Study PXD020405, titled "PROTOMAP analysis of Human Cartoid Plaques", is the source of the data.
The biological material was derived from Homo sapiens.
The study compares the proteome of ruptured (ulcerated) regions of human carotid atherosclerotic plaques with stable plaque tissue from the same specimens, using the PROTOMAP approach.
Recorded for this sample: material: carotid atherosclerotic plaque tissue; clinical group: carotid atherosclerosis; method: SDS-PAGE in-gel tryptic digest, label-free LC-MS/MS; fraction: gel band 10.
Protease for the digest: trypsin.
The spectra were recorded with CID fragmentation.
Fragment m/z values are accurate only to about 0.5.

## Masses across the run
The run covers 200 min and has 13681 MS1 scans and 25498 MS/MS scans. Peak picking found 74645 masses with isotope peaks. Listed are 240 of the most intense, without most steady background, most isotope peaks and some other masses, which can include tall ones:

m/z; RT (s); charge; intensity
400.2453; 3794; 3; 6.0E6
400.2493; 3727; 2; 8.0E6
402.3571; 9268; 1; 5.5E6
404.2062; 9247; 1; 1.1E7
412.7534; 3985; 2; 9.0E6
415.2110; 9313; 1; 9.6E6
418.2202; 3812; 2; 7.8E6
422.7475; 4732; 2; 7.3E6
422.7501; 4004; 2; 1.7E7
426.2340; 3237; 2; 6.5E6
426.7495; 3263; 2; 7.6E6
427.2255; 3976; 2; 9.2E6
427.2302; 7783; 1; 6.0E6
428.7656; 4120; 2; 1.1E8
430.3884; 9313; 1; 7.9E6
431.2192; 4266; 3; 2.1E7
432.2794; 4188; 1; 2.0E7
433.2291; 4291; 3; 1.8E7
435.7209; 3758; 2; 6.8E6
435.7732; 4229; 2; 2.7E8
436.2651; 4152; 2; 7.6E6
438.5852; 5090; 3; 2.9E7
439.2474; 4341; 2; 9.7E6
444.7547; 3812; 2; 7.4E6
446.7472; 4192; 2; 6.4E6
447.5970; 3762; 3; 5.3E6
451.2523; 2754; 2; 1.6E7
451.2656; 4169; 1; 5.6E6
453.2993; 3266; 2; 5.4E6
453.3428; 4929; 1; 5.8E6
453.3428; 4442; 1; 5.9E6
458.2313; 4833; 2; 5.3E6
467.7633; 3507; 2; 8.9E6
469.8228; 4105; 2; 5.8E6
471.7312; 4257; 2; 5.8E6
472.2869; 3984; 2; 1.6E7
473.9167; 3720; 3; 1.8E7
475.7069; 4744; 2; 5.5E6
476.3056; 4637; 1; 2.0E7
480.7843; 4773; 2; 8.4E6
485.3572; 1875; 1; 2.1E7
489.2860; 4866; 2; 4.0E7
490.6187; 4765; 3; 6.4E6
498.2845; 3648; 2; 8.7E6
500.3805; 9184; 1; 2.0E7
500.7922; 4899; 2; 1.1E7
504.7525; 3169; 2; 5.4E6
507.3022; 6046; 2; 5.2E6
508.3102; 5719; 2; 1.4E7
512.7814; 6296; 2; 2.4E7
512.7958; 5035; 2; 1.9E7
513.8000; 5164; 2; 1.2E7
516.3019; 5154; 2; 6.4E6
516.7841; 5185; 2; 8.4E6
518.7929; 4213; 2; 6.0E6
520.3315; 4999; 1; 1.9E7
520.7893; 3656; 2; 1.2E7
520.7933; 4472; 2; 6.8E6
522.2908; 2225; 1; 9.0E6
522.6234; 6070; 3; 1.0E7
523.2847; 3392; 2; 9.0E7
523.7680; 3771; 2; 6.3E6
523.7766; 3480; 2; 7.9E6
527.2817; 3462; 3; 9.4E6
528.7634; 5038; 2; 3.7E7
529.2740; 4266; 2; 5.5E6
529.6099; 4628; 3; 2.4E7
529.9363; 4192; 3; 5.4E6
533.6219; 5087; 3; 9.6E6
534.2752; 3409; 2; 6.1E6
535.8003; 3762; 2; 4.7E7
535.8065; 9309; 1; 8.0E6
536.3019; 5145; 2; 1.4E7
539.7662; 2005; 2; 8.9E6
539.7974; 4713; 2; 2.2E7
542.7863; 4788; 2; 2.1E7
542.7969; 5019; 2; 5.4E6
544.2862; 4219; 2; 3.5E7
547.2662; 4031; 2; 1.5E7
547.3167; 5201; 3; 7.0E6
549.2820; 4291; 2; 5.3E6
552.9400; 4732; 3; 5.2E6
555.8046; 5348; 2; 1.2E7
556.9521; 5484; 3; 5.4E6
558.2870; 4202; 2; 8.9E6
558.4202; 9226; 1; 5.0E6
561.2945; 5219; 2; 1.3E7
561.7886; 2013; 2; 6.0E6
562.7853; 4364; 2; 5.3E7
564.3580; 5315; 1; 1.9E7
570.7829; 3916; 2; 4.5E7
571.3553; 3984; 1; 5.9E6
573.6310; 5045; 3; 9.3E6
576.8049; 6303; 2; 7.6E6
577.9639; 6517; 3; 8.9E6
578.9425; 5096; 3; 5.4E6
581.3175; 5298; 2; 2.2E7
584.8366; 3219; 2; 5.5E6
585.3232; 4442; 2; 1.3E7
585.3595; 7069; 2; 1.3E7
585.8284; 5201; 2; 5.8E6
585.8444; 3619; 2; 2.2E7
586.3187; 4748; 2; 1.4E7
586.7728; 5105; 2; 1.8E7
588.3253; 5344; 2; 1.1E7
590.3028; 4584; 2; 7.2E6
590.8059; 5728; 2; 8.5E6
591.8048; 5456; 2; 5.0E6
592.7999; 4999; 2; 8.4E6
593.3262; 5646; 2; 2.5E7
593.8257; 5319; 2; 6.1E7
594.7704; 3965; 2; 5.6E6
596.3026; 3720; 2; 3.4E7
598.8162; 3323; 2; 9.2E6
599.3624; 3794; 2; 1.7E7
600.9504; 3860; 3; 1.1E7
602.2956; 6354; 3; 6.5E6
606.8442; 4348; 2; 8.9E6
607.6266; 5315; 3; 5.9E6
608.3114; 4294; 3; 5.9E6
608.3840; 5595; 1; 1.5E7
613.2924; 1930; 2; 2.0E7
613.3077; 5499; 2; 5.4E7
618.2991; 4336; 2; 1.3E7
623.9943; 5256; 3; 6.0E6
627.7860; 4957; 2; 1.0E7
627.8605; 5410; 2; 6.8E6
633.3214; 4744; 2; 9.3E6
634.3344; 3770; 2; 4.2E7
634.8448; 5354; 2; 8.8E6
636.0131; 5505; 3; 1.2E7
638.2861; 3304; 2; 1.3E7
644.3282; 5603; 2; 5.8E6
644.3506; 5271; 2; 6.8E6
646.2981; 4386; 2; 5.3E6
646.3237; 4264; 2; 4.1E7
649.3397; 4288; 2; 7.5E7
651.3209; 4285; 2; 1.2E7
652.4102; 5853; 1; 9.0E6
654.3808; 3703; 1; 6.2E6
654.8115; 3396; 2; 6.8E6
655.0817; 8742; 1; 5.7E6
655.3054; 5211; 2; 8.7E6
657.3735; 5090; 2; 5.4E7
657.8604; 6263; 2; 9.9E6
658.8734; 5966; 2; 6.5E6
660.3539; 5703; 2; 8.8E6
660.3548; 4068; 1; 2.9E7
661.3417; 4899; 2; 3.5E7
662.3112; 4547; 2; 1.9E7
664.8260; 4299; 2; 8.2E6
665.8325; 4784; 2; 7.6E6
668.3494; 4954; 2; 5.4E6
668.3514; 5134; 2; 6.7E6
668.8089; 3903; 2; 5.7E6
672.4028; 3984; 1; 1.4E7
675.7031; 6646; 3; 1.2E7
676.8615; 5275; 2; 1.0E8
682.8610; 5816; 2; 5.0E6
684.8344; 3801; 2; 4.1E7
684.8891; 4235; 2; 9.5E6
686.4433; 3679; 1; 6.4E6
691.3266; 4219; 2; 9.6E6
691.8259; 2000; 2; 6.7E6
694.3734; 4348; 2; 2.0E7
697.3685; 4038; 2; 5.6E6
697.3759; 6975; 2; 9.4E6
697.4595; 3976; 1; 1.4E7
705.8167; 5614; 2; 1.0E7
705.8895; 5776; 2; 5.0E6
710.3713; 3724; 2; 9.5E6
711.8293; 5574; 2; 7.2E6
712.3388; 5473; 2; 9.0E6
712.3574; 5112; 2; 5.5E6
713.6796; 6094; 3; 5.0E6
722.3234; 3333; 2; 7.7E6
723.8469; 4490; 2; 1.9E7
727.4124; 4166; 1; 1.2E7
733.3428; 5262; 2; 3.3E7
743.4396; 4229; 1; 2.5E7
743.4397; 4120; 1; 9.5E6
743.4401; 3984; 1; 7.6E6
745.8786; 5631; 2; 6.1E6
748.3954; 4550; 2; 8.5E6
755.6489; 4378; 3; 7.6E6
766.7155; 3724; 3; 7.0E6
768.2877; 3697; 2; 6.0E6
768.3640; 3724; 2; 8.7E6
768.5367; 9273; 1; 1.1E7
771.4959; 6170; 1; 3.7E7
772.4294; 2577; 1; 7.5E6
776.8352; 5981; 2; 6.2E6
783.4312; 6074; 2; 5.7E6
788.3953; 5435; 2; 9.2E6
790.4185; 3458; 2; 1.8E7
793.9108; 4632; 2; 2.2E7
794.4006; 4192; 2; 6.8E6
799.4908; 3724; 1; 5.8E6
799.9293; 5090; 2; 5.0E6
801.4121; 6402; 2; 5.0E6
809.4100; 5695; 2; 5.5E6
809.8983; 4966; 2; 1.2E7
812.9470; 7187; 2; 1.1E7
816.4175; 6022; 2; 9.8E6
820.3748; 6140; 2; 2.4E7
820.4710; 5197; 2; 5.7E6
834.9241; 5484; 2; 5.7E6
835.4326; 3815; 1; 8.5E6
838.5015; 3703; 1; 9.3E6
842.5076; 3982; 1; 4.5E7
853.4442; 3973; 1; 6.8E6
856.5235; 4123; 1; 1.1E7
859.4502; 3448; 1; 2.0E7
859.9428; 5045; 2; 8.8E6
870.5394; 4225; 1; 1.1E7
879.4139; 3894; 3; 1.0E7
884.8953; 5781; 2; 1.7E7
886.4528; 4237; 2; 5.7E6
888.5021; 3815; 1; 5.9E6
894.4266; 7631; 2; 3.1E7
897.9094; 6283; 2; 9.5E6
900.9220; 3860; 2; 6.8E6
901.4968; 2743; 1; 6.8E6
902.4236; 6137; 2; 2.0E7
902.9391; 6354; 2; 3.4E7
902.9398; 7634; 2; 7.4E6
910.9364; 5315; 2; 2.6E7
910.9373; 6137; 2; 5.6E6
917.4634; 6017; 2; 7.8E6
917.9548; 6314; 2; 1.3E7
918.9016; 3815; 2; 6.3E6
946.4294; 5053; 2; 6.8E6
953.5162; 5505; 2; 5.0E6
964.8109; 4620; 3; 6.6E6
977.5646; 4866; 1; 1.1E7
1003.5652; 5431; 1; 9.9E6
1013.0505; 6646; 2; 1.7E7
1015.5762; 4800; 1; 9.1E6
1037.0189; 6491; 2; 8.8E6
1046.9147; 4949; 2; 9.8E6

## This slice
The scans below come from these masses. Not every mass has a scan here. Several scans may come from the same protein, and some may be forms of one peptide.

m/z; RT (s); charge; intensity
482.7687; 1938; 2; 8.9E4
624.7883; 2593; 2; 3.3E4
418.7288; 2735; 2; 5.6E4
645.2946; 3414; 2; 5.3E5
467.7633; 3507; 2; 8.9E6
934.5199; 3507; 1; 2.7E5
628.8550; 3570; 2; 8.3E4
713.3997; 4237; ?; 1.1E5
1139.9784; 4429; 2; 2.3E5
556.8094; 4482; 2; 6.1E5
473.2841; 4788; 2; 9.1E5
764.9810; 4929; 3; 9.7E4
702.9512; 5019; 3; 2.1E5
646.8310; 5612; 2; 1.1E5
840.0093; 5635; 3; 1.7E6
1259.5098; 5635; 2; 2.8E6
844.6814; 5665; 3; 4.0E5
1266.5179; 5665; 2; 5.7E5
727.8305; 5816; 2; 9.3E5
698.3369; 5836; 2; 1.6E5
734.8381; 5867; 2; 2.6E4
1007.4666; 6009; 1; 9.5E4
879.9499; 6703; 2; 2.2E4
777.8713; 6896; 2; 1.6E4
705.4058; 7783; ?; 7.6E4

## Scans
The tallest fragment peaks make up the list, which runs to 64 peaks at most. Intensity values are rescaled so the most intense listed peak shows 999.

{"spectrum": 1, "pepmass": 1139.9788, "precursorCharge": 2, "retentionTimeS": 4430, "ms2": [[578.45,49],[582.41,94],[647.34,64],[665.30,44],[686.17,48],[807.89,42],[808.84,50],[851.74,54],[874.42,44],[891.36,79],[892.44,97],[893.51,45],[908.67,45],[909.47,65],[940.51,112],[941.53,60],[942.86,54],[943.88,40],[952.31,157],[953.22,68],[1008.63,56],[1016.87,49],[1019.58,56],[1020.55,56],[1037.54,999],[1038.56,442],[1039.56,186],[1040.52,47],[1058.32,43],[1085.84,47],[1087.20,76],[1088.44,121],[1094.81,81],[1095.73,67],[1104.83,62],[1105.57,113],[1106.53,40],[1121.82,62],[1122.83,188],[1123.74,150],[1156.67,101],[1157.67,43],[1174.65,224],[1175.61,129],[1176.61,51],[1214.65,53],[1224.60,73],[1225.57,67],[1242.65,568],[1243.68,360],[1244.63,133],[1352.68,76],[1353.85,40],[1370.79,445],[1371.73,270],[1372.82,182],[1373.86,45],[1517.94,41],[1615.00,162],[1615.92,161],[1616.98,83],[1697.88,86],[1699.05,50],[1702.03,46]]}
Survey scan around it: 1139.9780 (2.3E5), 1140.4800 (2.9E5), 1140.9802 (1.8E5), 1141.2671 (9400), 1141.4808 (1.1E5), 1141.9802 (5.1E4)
Peptide: SC(+57.02)ESNSPFPVHPGTAEC(+71.04)C(+57.02)TK
Probability correct: 0.70
Competing matches: -
Interpreted peaks:
- 578.45: b5
- 582.41: y4
- 647.34: b6-H2O
- 665.30: b6
- 686.17: y12++
- 851.74: y15++
- 892.44: b8-NH3
- 893.51: b8-NH3 iso1
- 908.67: y16++
- 909.47: b8
- 940.51: y8
- 941.53: y8 iso1
- 952.31: y17++
- 1019.58: y9-H2O
- 1020.55: y9-NH3
- 1037.54: y9
- 1038.56: y9 iso1
- 1105.57: b10
- 1106.53: b10 iso1
- 1156.67: y10-H2O
- 1174.65: y10
- 1175.61: y10 iso1
- 1214.65: a11
- 1224.60: b11-H2O
- 1242.65: b11
- 1243.68: b11 iso1
- 1352.68: y12-H2O
- 1353.85: y12-H2O iso1
- 1370.79: y12
- 1371.73: y12 iso1
- 1517.94: y13
- 1615.00: y14
- 1615.92: y14 iso1
- 1697.88: b16
- 1699.05: b16 iso1
- 1702.03: y15

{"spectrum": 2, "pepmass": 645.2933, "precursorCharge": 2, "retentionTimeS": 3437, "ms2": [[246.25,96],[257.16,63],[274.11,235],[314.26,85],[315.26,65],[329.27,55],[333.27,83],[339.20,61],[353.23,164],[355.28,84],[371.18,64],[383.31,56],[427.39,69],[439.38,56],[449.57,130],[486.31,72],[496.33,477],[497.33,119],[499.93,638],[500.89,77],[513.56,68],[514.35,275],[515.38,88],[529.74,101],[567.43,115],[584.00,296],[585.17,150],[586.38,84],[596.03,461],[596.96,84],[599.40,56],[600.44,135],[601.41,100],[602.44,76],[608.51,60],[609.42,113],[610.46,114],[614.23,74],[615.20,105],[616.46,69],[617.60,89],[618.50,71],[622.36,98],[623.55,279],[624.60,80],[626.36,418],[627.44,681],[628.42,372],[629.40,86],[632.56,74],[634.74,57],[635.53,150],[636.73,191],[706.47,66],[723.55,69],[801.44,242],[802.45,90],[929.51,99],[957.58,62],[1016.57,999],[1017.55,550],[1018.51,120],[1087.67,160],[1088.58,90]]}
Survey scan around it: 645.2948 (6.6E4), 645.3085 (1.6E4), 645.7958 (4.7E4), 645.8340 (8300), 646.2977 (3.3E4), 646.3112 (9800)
Peptide: VC(+71.04)SQYAAYGEK
Probability correct: 0.90
Competing matches: -
Interpreted peaks:
- 246.25: a2
- 257.16: b2-NH3
- 274.11: b2
- 333.27: y3 or a3
- 496.33: y4
- 497.33: y4 iso1
- 499.93: y9-H2O++
- 567.43: y5
- 596.03: y10++
- 706.47: b6-NH3
- 723.55: b6
- 801.44: y7
- 802.45: y7 iso1
- 929.51: y8
- 957.58: b8
- 1016.57: y9
- 1017.55: y9 iso1

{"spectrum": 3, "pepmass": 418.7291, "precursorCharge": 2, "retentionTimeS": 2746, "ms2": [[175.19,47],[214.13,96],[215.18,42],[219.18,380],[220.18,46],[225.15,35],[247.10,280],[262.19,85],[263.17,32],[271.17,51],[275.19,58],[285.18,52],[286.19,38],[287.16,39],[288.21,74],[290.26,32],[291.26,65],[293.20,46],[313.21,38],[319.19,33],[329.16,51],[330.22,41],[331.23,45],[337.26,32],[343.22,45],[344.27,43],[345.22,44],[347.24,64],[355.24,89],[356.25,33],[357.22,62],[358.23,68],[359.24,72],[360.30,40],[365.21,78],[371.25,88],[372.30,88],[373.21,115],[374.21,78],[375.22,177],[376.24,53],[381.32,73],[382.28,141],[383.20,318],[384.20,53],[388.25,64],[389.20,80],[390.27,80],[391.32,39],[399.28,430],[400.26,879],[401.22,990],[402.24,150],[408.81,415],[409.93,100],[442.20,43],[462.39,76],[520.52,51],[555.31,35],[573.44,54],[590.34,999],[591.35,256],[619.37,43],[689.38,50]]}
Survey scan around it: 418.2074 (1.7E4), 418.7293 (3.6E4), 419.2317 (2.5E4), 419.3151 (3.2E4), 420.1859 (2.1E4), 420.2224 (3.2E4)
Peptide: FVQDLSK
Probability correct: 0.60
Competing matches: -
Interpreted peaks:
- 219.18: a2
- 247.10: b2
- 357.22: b3-H2O
- 358.23: b3-NH3
- 375.22: b3
- 376.24: b3 iso1
- 590.34: y5
- 591.35: y5 iso1
- 689.38: y6

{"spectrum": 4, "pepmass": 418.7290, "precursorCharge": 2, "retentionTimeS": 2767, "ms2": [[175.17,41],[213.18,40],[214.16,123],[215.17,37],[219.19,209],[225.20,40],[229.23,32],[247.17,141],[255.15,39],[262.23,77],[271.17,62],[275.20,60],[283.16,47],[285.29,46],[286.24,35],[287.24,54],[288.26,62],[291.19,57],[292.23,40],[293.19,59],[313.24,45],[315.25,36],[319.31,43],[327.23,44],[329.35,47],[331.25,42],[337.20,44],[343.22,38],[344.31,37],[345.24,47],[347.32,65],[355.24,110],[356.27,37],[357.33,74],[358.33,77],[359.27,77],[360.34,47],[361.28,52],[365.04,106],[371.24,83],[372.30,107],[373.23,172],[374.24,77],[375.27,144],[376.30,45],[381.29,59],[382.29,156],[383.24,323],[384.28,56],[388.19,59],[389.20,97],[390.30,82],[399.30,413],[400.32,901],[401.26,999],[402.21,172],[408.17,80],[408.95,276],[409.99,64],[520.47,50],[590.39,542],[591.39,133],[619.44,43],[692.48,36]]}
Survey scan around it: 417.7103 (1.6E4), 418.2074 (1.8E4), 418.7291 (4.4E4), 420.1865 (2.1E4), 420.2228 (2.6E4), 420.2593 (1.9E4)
Peptide: FVQSLDK
Probability correct: 0.55
Competing matches: -
Interpreted peaks:
- 219.19: a2
- 229.23: b2-H2O
- 247.17: b2
- 262.23: y2
- 347.32: a3
- 375.27: b3 or y3
- 590.39: y5
- 591.39: y5 iso1

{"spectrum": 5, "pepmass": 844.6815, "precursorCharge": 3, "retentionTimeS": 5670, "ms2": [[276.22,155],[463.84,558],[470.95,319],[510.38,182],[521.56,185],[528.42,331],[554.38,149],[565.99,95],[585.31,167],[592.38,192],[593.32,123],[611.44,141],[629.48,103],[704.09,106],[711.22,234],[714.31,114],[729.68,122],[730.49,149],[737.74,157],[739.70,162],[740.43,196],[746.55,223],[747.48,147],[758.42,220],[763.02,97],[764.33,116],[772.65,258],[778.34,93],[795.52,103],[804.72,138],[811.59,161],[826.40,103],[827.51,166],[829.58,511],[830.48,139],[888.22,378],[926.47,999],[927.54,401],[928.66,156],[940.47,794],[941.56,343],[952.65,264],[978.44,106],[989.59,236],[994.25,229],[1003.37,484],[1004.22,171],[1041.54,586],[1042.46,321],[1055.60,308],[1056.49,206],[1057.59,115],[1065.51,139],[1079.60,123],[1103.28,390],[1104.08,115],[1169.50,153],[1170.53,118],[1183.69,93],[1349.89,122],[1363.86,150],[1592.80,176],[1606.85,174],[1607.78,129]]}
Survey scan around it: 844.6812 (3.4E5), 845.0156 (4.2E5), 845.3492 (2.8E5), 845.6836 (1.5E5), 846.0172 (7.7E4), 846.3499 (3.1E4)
Peptide: EVVSLTEAC(+57.02)C(+71.04)AEGADPDC(+57.02)YDTR
Probability correct: 0.70
Competing matches: -
Interpreted peaks:
- 276.22: y2
- 463.84: y7++
- 510.38: b5-H2O
- 521.56: y8++
- 528.42: b5
- 554.38: y4
- 585.31: y10++
- 611.44: b6-H2O
- 629.48: b6
- 711.22: b13++
- 714.31: y5
- 730.49: a7
- 740.43: b7-H2O
- 746.55: b14++
- 758.42: b7
- 772.65: y13++
- 811.59: b8-H2O
- 829.58: b8
- 830.48: b8 iso1
- 888.22: y15++
- 926.47: y7
- 927.54: y7 iso1
- 952.65: y16++
- 989.59: b9
- 1003.37: y17++
- 1041.54: y8
- 1042.46: y8 iso1
- 1103.28: y19++
- 1169.50: y10
- 1170.53: y10 iso1
- 1606.85: b15
- 1607.78: b15 iso1

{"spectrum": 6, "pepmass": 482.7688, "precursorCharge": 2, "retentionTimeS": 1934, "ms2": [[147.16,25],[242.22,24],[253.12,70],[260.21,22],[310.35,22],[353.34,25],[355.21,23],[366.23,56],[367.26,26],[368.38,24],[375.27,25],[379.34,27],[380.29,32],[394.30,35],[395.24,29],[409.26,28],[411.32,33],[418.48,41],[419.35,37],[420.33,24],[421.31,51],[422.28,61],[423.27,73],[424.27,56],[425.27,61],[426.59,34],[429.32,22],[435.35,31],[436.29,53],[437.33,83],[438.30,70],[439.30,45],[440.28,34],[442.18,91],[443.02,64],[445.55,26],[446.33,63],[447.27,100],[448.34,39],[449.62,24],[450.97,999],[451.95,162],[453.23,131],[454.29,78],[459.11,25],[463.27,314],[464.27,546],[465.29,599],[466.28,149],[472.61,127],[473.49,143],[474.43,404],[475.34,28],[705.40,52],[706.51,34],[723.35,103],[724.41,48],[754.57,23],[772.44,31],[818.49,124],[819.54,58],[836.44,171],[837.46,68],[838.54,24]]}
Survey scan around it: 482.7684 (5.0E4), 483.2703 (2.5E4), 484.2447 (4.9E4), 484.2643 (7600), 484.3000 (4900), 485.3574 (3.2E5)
Peptide: unassigned

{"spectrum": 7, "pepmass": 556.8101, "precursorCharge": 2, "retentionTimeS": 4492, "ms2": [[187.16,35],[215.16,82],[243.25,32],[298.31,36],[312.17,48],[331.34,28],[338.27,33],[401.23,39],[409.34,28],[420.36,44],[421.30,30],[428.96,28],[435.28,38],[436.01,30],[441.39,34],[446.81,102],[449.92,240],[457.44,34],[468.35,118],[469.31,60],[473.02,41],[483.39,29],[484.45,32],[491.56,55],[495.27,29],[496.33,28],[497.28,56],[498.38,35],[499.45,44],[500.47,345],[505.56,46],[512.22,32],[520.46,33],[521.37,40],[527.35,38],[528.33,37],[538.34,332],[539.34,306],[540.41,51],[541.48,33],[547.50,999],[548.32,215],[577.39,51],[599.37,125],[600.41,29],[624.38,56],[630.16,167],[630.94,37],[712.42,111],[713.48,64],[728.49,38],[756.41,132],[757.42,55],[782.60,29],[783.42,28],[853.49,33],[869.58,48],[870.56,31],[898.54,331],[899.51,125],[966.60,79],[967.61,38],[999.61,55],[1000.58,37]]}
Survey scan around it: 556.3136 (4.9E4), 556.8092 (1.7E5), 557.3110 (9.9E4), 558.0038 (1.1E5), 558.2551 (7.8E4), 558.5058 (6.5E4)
Peptide: ITGEIMHALK
Probability correct: 0.99
Competing matches: -
Interpreted peaks:
- 187.16: a2
- 215.16: b2
- 243.25: y2-NH3
- 331.34: y3
- 401.23: b4
- 449.92: y8++
- 468.35: y4
- 500.47: y9++
- 547.50: precursor-H2O++
- 599.37: y5
- 600.41: y5 iso1
- 712.42: y6
- 713.48: y6 iso1
- 853.49: b8
- 898.54: y8
- 899.51: y8 iso1
- 966.60: b9
- 967.61: b9 iso1
- 999.61: y9
- 1000.58: y9 iso1

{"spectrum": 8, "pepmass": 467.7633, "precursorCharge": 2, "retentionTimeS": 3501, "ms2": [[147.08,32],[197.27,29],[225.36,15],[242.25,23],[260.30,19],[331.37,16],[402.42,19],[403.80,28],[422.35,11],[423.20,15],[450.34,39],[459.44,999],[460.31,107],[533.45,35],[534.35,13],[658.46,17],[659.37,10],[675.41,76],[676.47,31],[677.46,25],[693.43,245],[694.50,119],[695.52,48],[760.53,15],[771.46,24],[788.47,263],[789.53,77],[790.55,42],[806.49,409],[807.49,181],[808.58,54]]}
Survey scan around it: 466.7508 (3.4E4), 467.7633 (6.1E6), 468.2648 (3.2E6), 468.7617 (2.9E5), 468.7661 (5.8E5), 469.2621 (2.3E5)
Peptide: KLC(+57.02)MAALK
Probability correct: 0.99
Competing matches: -
Interpreted peaks:
- 147.08: y1
- 260.30: y2
- 331.37: y3
- 403.80: y7++
- 675.41: b6
- 693.43: y6
- 694.50: y6 iso1
- 771.46: b7-NH3
- 788.47: b7
- 806.49: y7
- 807.49: y7 iso1

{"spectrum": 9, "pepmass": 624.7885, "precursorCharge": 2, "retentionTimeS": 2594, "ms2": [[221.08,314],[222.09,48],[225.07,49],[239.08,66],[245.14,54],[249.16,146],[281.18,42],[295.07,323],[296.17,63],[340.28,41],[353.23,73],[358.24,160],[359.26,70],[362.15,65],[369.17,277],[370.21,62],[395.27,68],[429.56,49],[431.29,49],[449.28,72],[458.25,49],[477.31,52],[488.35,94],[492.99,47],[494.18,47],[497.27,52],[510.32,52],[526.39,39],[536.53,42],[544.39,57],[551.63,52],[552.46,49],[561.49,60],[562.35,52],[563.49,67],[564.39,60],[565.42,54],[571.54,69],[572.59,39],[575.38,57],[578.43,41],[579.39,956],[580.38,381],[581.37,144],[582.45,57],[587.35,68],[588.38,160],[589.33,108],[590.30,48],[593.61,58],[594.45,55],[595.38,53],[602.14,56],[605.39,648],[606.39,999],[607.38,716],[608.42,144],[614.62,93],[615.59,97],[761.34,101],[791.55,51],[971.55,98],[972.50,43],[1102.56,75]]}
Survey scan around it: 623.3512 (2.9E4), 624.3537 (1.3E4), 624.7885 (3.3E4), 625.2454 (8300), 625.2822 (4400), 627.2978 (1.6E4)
Peptide: unknown

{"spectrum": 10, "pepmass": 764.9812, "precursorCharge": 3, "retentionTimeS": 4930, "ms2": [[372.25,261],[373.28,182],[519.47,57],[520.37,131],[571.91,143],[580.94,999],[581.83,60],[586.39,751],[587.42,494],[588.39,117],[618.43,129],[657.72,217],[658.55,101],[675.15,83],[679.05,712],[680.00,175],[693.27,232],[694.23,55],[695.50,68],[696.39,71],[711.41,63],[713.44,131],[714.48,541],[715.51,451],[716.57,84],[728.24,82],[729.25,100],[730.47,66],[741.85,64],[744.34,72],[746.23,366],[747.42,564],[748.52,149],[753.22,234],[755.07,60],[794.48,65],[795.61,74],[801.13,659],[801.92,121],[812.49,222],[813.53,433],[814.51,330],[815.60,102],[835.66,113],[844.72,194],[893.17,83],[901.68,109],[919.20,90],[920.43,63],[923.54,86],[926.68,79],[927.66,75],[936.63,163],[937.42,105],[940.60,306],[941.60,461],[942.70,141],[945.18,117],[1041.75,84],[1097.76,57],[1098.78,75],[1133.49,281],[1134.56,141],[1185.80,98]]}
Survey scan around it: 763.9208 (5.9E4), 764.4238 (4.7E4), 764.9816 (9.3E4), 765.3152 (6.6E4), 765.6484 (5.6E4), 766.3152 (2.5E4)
Peptide: (+27.99)-SC(+57.02)ESNSPFPVHPGTAEC(+57.02)C(+57.02)TK
Probability correct: 0.40
Competing matches: -
Interpreted peaks:
- 571.91: y10-H2O++
- 580.94: y10++
- 675.15: b6-H2O or b12-H2O++
- 679.05: y12++
- 693.27: b6
- 694.23: b6 iso1
- 801.13: y14++
- 844.72: y15++
- 901.68: y16++
- 945.18: y17++
- 1133.49: b10
- 1134.56: b10 iso1

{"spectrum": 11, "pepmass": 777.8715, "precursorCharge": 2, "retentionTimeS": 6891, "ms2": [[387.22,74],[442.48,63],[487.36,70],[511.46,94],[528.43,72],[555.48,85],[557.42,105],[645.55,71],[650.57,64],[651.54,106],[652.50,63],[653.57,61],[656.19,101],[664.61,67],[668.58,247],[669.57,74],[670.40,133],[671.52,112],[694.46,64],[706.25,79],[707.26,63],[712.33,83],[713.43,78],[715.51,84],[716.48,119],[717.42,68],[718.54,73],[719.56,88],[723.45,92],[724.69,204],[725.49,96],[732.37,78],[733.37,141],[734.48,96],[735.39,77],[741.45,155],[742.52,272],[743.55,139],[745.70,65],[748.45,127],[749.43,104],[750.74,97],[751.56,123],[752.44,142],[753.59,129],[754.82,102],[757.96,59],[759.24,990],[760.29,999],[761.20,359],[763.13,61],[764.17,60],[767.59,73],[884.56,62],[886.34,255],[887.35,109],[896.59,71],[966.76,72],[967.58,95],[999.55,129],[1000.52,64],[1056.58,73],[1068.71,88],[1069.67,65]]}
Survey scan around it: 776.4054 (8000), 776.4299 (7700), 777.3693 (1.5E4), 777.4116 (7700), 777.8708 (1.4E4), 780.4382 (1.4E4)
Peptide: LDNVLLDTYQDASS at M+1
Probability correct: 0.55
Competing matches: -
Interpreted peaks:
- 442.48: b4
- 555.48: b5
- 650.57: b6-H2O
- 651.54: b6-NH3
- 668.58: b6
- 669.57: b6 iso1
- 670.40: y6
- 884.56: b8
- 886.34: y8
- 887.35: y8 iso1
- 999.55: y9
- 1000.52: y9 iso1

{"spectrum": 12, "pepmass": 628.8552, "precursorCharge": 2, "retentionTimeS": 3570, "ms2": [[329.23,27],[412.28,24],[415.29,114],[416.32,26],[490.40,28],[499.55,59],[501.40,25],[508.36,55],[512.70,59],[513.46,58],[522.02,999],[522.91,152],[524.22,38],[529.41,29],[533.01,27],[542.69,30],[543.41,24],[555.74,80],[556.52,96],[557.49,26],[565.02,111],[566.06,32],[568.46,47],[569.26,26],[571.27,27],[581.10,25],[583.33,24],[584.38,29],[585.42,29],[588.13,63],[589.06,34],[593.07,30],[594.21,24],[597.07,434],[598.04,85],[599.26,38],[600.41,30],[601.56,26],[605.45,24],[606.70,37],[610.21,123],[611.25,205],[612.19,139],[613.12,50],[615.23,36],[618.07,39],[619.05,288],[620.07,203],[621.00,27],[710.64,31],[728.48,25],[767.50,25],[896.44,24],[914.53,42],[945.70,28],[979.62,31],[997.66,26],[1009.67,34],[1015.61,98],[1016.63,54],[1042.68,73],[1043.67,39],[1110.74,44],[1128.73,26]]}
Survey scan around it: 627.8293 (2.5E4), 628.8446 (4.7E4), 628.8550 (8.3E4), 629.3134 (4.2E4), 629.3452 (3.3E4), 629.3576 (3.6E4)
Peptide: no peptide assigned

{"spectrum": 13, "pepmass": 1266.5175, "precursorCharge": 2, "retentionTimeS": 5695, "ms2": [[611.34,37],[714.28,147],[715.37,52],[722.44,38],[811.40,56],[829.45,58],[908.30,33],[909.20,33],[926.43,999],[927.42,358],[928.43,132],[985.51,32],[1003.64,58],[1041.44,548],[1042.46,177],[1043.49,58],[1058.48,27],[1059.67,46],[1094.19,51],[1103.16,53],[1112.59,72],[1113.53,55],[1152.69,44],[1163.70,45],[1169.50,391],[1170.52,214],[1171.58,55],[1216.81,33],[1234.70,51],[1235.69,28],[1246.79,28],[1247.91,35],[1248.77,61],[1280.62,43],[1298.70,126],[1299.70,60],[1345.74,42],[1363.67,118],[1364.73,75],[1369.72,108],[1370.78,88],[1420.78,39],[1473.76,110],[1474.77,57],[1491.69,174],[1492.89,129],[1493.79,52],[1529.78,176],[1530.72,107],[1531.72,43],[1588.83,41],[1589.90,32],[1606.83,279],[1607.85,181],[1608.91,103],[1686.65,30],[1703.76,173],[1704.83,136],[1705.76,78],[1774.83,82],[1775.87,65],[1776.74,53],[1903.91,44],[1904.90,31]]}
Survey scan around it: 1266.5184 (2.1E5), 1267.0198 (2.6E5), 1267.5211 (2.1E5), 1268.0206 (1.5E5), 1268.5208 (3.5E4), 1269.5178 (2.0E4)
Peptide: EVVSLTEAC(+71.04)C(+57.02)AEGADPDC(+57.02)YDTR
Probability correct: 0.75
Competing matches: -
Interpreted peaks:
- 611.34: b6-H2O
- 714.28: y5
- 715.37: y5 iso1
- 908.30: y7-H2O
- 926.43: y7
- 927.42: y7 iso1
- 985.51: b9-H2O
- 1003.64: b9
- 1041.44: y8
- 1042.46: y8 iso1
- 1059.67: y18++
- 1103.16: y19++
- 1112.59: y9
- 1113.53: y9 iso1
- 1163.70: b10
- 1169.50: y10
- 1170.52: y10 iso1
- 1234.70: b11
- 1235.69: b11 iso1
- 1280.62: y11-H2O
- 1298.70: y11
- 1299.70: y11 iso1
- 1345.74: b12-H2O
- 1363.67: b12
- 1364.73: b12 iso1
- 1369.72: y12
- 1370.78: y12 iso1
- 1420.78: b13
- 1473.76: b14-H2O
- 1474.77: b14-H2O iso1
- 1491.69: b14
- 1492.89: b14 iso1
- 1529.78: y13
- 1530.72: y13 iso1
- 1588.83: b15-H2O
- 1589.90: b15-H2O iso1
- 1606.83: b15
- 1607.85: b15 iso1
- 1686.65: y14-NH3
- 1703.76: y14 or b16
- 1774.83: y15
- 1775.87: y15 iso1
- 1903.91: y16
- 1904.90: y16 iso1

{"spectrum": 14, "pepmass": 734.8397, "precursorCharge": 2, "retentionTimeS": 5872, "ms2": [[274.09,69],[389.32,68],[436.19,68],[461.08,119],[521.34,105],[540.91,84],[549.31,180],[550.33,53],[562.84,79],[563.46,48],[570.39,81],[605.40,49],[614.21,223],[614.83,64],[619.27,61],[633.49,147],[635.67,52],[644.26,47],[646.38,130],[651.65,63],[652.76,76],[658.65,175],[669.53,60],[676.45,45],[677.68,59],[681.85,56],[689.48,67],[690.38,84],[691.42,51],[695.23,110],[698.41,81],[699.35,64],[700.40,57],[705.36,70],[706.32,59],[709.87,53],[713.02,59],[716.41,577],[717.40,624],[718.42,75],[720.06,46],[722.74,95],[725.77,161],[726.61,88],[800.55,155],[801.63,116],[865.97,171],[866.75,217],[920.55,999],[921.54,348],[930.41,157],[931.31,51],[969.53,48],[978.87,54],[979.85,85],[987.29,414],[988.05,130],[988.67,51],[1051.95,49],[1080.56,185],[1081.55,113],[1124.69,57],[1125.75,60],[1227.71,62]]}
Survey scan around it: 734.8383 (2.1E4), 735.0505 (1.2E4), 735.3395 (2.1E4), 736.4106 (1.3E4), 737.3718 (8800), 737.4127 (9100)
Peptide: GAIFC(+57.02)PPC(+71.04)YDVR
Probability correct: 0.65
Competing matches: -
Interpreted peaks:
- 461.08: y7++
- 521.34: a5
- 540.91: y8++
- 549.31: b5
- 550.33: b5 iso1
- 646.38: b6
- 725.77: precursor-H2O++
- 920.55: y7
- 921.54: y7 iso1
- 1080.56: y8 or b9
- 1227.71: y9

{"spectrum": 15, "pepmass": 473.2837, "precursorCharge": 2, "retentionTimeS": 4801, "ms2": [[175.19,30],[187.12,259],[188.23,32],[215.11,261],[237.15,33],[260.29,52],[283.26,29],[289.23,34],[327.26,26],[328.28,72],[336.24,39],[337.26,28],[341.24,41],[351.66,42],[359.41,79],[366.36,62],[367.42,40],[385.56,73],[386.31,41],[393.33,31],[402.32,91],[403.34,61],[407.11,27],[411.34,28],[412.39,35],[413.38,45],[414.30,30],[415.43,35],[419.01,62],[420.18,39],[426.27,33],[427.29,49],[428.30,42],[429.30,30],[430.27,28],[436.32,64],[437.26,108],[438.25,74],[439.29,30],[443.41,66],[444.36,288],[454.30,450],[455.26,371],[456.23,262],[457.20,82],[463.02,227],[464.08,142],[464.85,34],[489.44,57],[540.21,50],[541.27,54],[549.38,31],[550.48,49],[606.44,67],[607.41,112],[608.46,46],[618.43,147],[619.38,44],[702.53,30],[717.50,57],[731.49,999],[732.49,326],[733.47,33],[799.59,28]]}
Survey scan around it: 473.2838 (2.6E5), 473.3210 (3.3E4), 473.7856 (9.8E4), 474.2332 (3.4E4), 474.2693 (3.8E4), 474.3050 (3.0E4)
Peptide: DRLRINR at M+3
Probability correct: 0.70
Competing matches: TLLETLQK [0.05]
Interpreted peaks (best match):
- 175.19: y1
- 289.23: y2
- 402.32: y3
- 463.02: precursor-H2O++

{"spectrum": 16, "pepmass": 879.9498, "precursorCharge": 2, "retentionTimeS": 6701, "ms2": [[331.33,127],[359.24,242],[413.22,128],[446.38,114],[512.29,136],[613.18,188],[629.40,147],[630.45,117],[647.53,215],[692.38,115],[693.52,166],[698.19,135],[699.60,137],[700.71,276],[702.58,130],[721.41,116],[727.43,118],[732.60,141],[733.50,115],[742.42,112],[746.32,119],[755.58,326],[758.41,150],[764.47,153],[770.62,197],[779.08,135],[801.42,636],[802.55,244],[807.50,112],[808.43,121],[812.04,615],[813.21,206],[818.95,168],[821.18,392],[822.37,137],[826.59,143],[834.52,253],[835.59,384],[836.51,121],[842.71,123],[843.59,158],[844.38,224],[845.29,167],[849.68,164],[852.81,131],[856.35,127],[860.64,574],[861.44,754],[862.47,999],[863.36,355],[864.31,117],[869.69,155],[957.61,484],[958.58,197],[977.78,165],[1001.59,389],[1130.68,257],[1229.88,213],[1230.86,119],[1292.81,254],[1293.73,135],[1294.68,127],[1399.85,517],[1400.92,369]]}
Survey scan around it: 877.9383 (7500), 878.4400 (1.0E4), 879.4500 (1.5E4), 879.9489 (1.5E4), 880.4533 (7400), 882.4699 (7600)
Peptide: MGAVPVM(+15.99)VPAQSQAGSLV at M+1
Probability correct: 0.50
Competing matches: -
Interpreted peaks:
- 331.33: a4
- 359.24: b4
- 446.38: y5
- 801.42: b8
- 802.55: b8 iso1
- 860.64: y9
- 957.61: y10
- 958.58: y10 iso1
- 1399.85: y14
- 1400.92: y14 iso1

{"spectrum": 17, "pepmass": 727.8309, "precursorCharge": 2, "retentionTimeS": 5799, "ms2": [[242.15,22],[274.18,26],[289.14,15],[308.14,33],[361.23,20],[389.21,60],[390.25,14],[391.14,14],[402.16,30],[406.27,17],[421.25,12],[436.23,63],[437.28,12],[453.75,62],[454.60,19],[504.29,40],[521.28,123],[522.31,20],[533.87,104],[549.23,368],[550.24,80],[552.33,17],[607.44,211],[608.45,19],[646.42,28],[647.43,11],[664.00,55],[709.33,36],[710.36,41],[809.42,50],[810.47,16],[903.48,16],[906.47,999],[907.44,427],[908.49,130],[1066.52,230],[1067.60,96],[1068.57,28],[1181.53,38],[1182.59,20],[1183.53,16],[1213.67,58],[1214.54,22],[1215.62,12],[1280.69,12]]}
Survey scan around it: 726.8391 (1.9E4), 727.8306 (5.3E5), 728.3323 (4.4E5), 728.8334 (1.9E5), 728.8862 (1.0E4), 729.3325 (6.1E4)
Peptide: GAIFC(+57.02)PPC(+57.02)YDVR
Probability correct: 0.99
Competing matches: -
Interpreted peaks:
- 242.15: b3
- 274.18: y2
- 453.75: y7++
- 521.28: a5
- 533.87: y8++
- 549.23: b5
- 550.24: b5 iso1
- 552.33: y4
- 607.44: y9++
- 646.42: b6
- 647.43: b6 iso1
- 664.00: y10++
- 809.42: y6
- 810.47: y6 iso1
- 903.48: b8
- 906.47: y7
- 907.44: y7 iso1
- 1066.52: y8 or b9
- 1181.53: b10
- 1182.59: b10 iso1
- 1213.67: y9
- 1214.54: y9 iso1
- 1280.69: b11

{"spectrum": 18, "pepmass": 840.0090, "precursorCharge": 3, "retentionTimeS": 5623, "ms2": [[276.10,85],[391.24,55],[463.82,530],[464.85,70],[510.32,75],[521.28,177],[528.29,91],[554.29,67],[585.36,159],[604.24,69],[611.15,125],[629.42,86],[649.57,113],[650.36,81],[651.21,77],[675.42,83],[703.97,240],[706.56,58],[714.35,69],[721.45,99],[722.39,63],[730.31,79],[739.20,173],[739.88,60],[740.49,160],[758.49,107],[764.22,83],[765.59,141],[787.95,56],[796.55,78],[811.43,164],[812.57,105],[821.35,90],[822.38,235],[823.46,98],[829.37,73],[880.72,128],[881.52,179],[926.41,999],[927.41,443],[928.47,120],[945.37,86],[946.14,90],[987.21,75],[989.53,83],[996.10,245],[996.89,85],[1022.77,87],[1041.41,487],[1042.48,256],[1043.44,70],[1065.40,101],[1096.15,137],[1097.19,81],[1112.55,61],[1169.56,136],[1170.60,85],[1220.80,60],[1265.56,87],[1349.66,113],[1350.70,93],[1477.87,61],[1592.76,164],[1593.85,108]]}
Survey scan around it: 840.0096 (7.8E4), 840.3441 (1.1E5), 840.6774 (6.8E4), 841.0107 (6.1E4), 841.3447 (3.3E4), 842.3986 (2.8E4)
Peptide: EVVSLTEAC(+57.02)C(+57.02)AEGADPDC(+57.02)YDTR
Probability correct: 0.99
Competing matches: -
Interpreted peaks:
- 276.10: y2
- 391.24: y3
- 463.82: y7++
- 510.32: b5-H2O
- 521.28: y8++
- 528.29: b5
- 554.29: y4
- 585.36: y10++
- 611.15: b11++
- 629.42: b6
- 675.42: b12++
- 703.97: b13++
- 714.35: y5
- 730.31: b14-H2O++
- 740.49: b7-H2O
- 758.49: b7
- 765.59: y13++
- 787.95: b15-H2O++
- 811.43: b8-H2O or y6-H2O
- 829.37: y6
- 880.72: y15++
- 926.41: y7
- 927.41: y7 iso1
- 945.37: y16++
- 989.53: b9
- 996.10: y17++
- 1041.41: y8
- 1042.48: y8 iso1
- 1096.15: y19++
- 1112.55: y9
- 1169.56: y10
- 1170.60: y10 iso1
- 1220.80: b11
- 1349.66: b12
- 1350.70: b12 iso1
- 1477.87: b14
- 1592.76: b15
- 1593.85: b15 iso1

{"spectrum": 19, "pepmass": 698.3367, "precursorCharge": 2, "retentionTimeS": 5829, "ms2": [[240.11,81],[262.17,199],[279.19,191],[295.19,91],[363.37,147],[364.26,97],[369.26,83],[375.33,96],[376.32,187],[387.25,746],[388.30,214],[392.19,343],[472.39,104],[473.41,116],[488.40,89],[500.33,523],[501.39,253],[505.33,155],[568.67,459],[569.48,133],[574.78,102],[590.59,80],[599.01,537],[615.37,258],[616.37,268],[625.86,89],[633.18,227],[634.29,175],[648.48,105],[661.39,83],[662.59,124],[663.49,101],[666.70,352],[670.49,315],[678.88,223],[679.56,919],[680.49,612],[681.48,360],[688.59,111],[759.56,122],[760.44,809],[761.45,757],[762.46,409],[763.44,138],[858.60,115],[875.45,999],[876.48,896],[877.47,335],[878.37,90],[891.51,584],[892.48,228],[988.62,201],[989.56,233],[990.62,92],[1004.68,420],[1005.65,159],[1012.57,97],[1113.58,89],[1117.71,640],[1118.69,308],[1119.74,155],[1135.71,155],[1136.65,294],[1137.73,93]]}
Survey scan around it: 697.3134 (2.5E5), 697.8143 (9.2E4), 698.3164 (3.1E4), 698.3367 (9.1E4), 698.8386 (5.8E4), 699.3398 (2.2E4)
Peptide: MM(+15.99)LLENC(+57.02)LVEK
Probability correct: 0.80
Competing matches: M(+15.99)MLLENC(+57.02)LVEK [0.20]
Interpreted peaks (best match):
- 279.19: b2
- 375.33: y3
- 392.19: b3
- 488.40: y4
- 505.33: b4
- 616.37: b5-H2O
- 633.18: y10++
- 648.48: y5
- 762.46: y6
- 763.44: y6 iso1
- 891.51: y7
- 892.48: y7 iso1
- 1004.68: y8
- 1005.65: y8 iso1
- 1117.71: y9
- 1118.69: y9 iso1

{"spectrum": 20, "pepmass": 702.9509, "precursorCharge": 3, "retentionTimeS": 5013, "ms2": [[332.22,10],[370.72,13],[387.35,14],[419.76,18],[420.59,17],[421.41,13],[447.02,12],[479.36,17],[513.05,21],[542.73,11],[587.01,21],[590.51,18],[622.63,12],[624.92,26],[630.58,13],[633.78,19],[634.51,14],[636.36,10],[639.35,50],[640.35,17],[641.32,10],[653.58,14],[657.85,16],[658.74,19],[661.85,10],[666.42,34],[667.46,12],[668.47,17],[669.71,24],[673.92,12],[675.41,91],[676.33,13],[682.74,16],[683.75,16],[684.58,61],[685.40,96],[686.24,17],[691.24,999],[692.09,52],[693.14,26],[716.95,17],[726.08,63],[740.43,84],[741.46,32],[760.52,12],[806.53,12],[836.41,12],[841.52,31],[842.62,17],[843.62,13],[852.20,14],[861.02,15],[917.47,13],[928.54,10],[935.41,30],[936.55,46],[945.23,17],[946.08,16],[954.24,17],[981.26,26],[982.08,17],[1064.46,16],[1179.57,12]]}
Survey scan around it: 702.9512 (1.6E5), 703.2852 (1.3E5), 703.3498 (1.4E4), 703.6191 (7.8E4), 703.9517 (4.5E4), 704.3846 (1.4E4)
Peptide: SLGEC(+71.04)C(+57.02)DVEDSTTC(+57.02)FNAK
Probability correct: 0.70
Competing matches: -
Interpreted peaks:
- 587.01: y10++
- 624.92: b11-H2O++
- 639.35: y5
- 640.35: y5 iso1
- 675.41: b12-H2O++
- 684.58: b12++
- 726.08: b13-H2O++
- 740.43: y6
- 741.46: y6 iso1
- 841.52: y7
- 842.62: y7 iso1
- 935.41: b8
- 936.55: b16-H2O++
- 981.26: b17++

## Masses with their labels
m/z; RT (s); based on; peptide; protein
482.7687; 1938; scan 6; no label; -
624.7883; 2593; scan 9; no label; -
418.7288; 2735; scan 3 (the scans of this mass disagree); FVQDLSK (uncertain); -
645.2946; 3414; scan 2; VC(+71.04)SQYAAYGEK; GC
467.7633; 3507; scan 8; KLC(+57.02)MAALK; GC
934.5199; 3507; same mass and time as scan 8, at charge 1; KLC(+57.02)MAALK; GC
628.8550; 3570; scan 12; no label; -
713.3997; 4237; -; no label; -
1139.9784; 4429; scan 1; SC(+57.02)ESNSPFPVHPGTAEC(+71.04)C(+57.02)TK (uncertain); GC, if the peptide is right
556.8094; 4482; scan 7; ITGEIMHALK; PDLIM7
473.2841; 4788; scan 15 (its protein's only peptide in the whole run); DRLRINR at M+3 (uncertain); EPB41L2 (or a close relative), if the peptide is right (rests on one peptide)
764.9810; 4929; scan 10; (+27.99)-SC(+57.02)ESNSPFPVHPGTAEC(+57.02)C(+57.02)TK (only a guess); GC, if the peptide is right
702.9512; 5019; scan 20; SLGEC(+71.04)C(+57.02)DVEDSTTC(+57.02)FNAK (uncertain); GC, if the peptide is right
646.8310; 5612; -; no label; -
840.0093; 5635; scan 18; EVVSLTEAC(+57.02)C(+57.02)AEGADPDC(+57.02)YDTR; GC
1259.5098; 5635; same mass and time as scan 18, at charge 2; EVVSLTEAC(+57.02)C(+57.02)AEGADPDC(+57.02)YDTR; GC
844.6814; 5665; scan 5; EVVSLTEAC(+57.02)C(+71.04)AEGADPDC(+57.02)YDTR (uncertain); GC, if the peptide is right
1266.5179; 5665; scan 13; EVVSLTEAC(+71.04)C(+57.02)AEGADPDC(+57.02)YDTR (uncertain); GC, if the peptide is right
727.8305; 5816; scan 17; GAIFC(+57.02)PPC(+57.02)YDVR; PDLIM7
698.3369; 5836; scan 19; MM(+15.99)LLENC(+57.02)LVEK (site uncertain); SFRP4
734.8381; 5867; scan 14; GAIFC(+57.02)PPC(+71.04)YDVR (uncertain); PDLIM7, if the peptide is right
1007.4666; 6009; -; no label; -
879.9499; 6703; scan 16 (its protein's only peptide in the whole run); MGAVPVM(+15.99)VPAQSQAGSLV at M+1 (uncertain); ESAM, if the peptide is right (rests on one peptide)
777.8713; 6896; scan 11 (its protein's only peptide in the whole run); LDNVLLDTYQDASS at M+1 (uncertain); SEPSECS, if the peptide is right (rests on one peptide)
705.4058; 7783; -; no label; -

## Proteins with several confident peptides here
- Scans 2, 8 and 18: 3 peptides of Vitamin D-binding protein (GC, P02774). These scans cover residues 66-87, 120-127 and 219-229 of its 474 residues. Scans 1, 5, 10, 13 and 20 may belong here too.
- Scans 7 and 17: 2 peptides of PDZ and LIM domain protein 7 (PDLIM7, Q9NR12). These scans cover residues 325-336 and 348-357 of its 457 residues. Scan 14 may belong here too.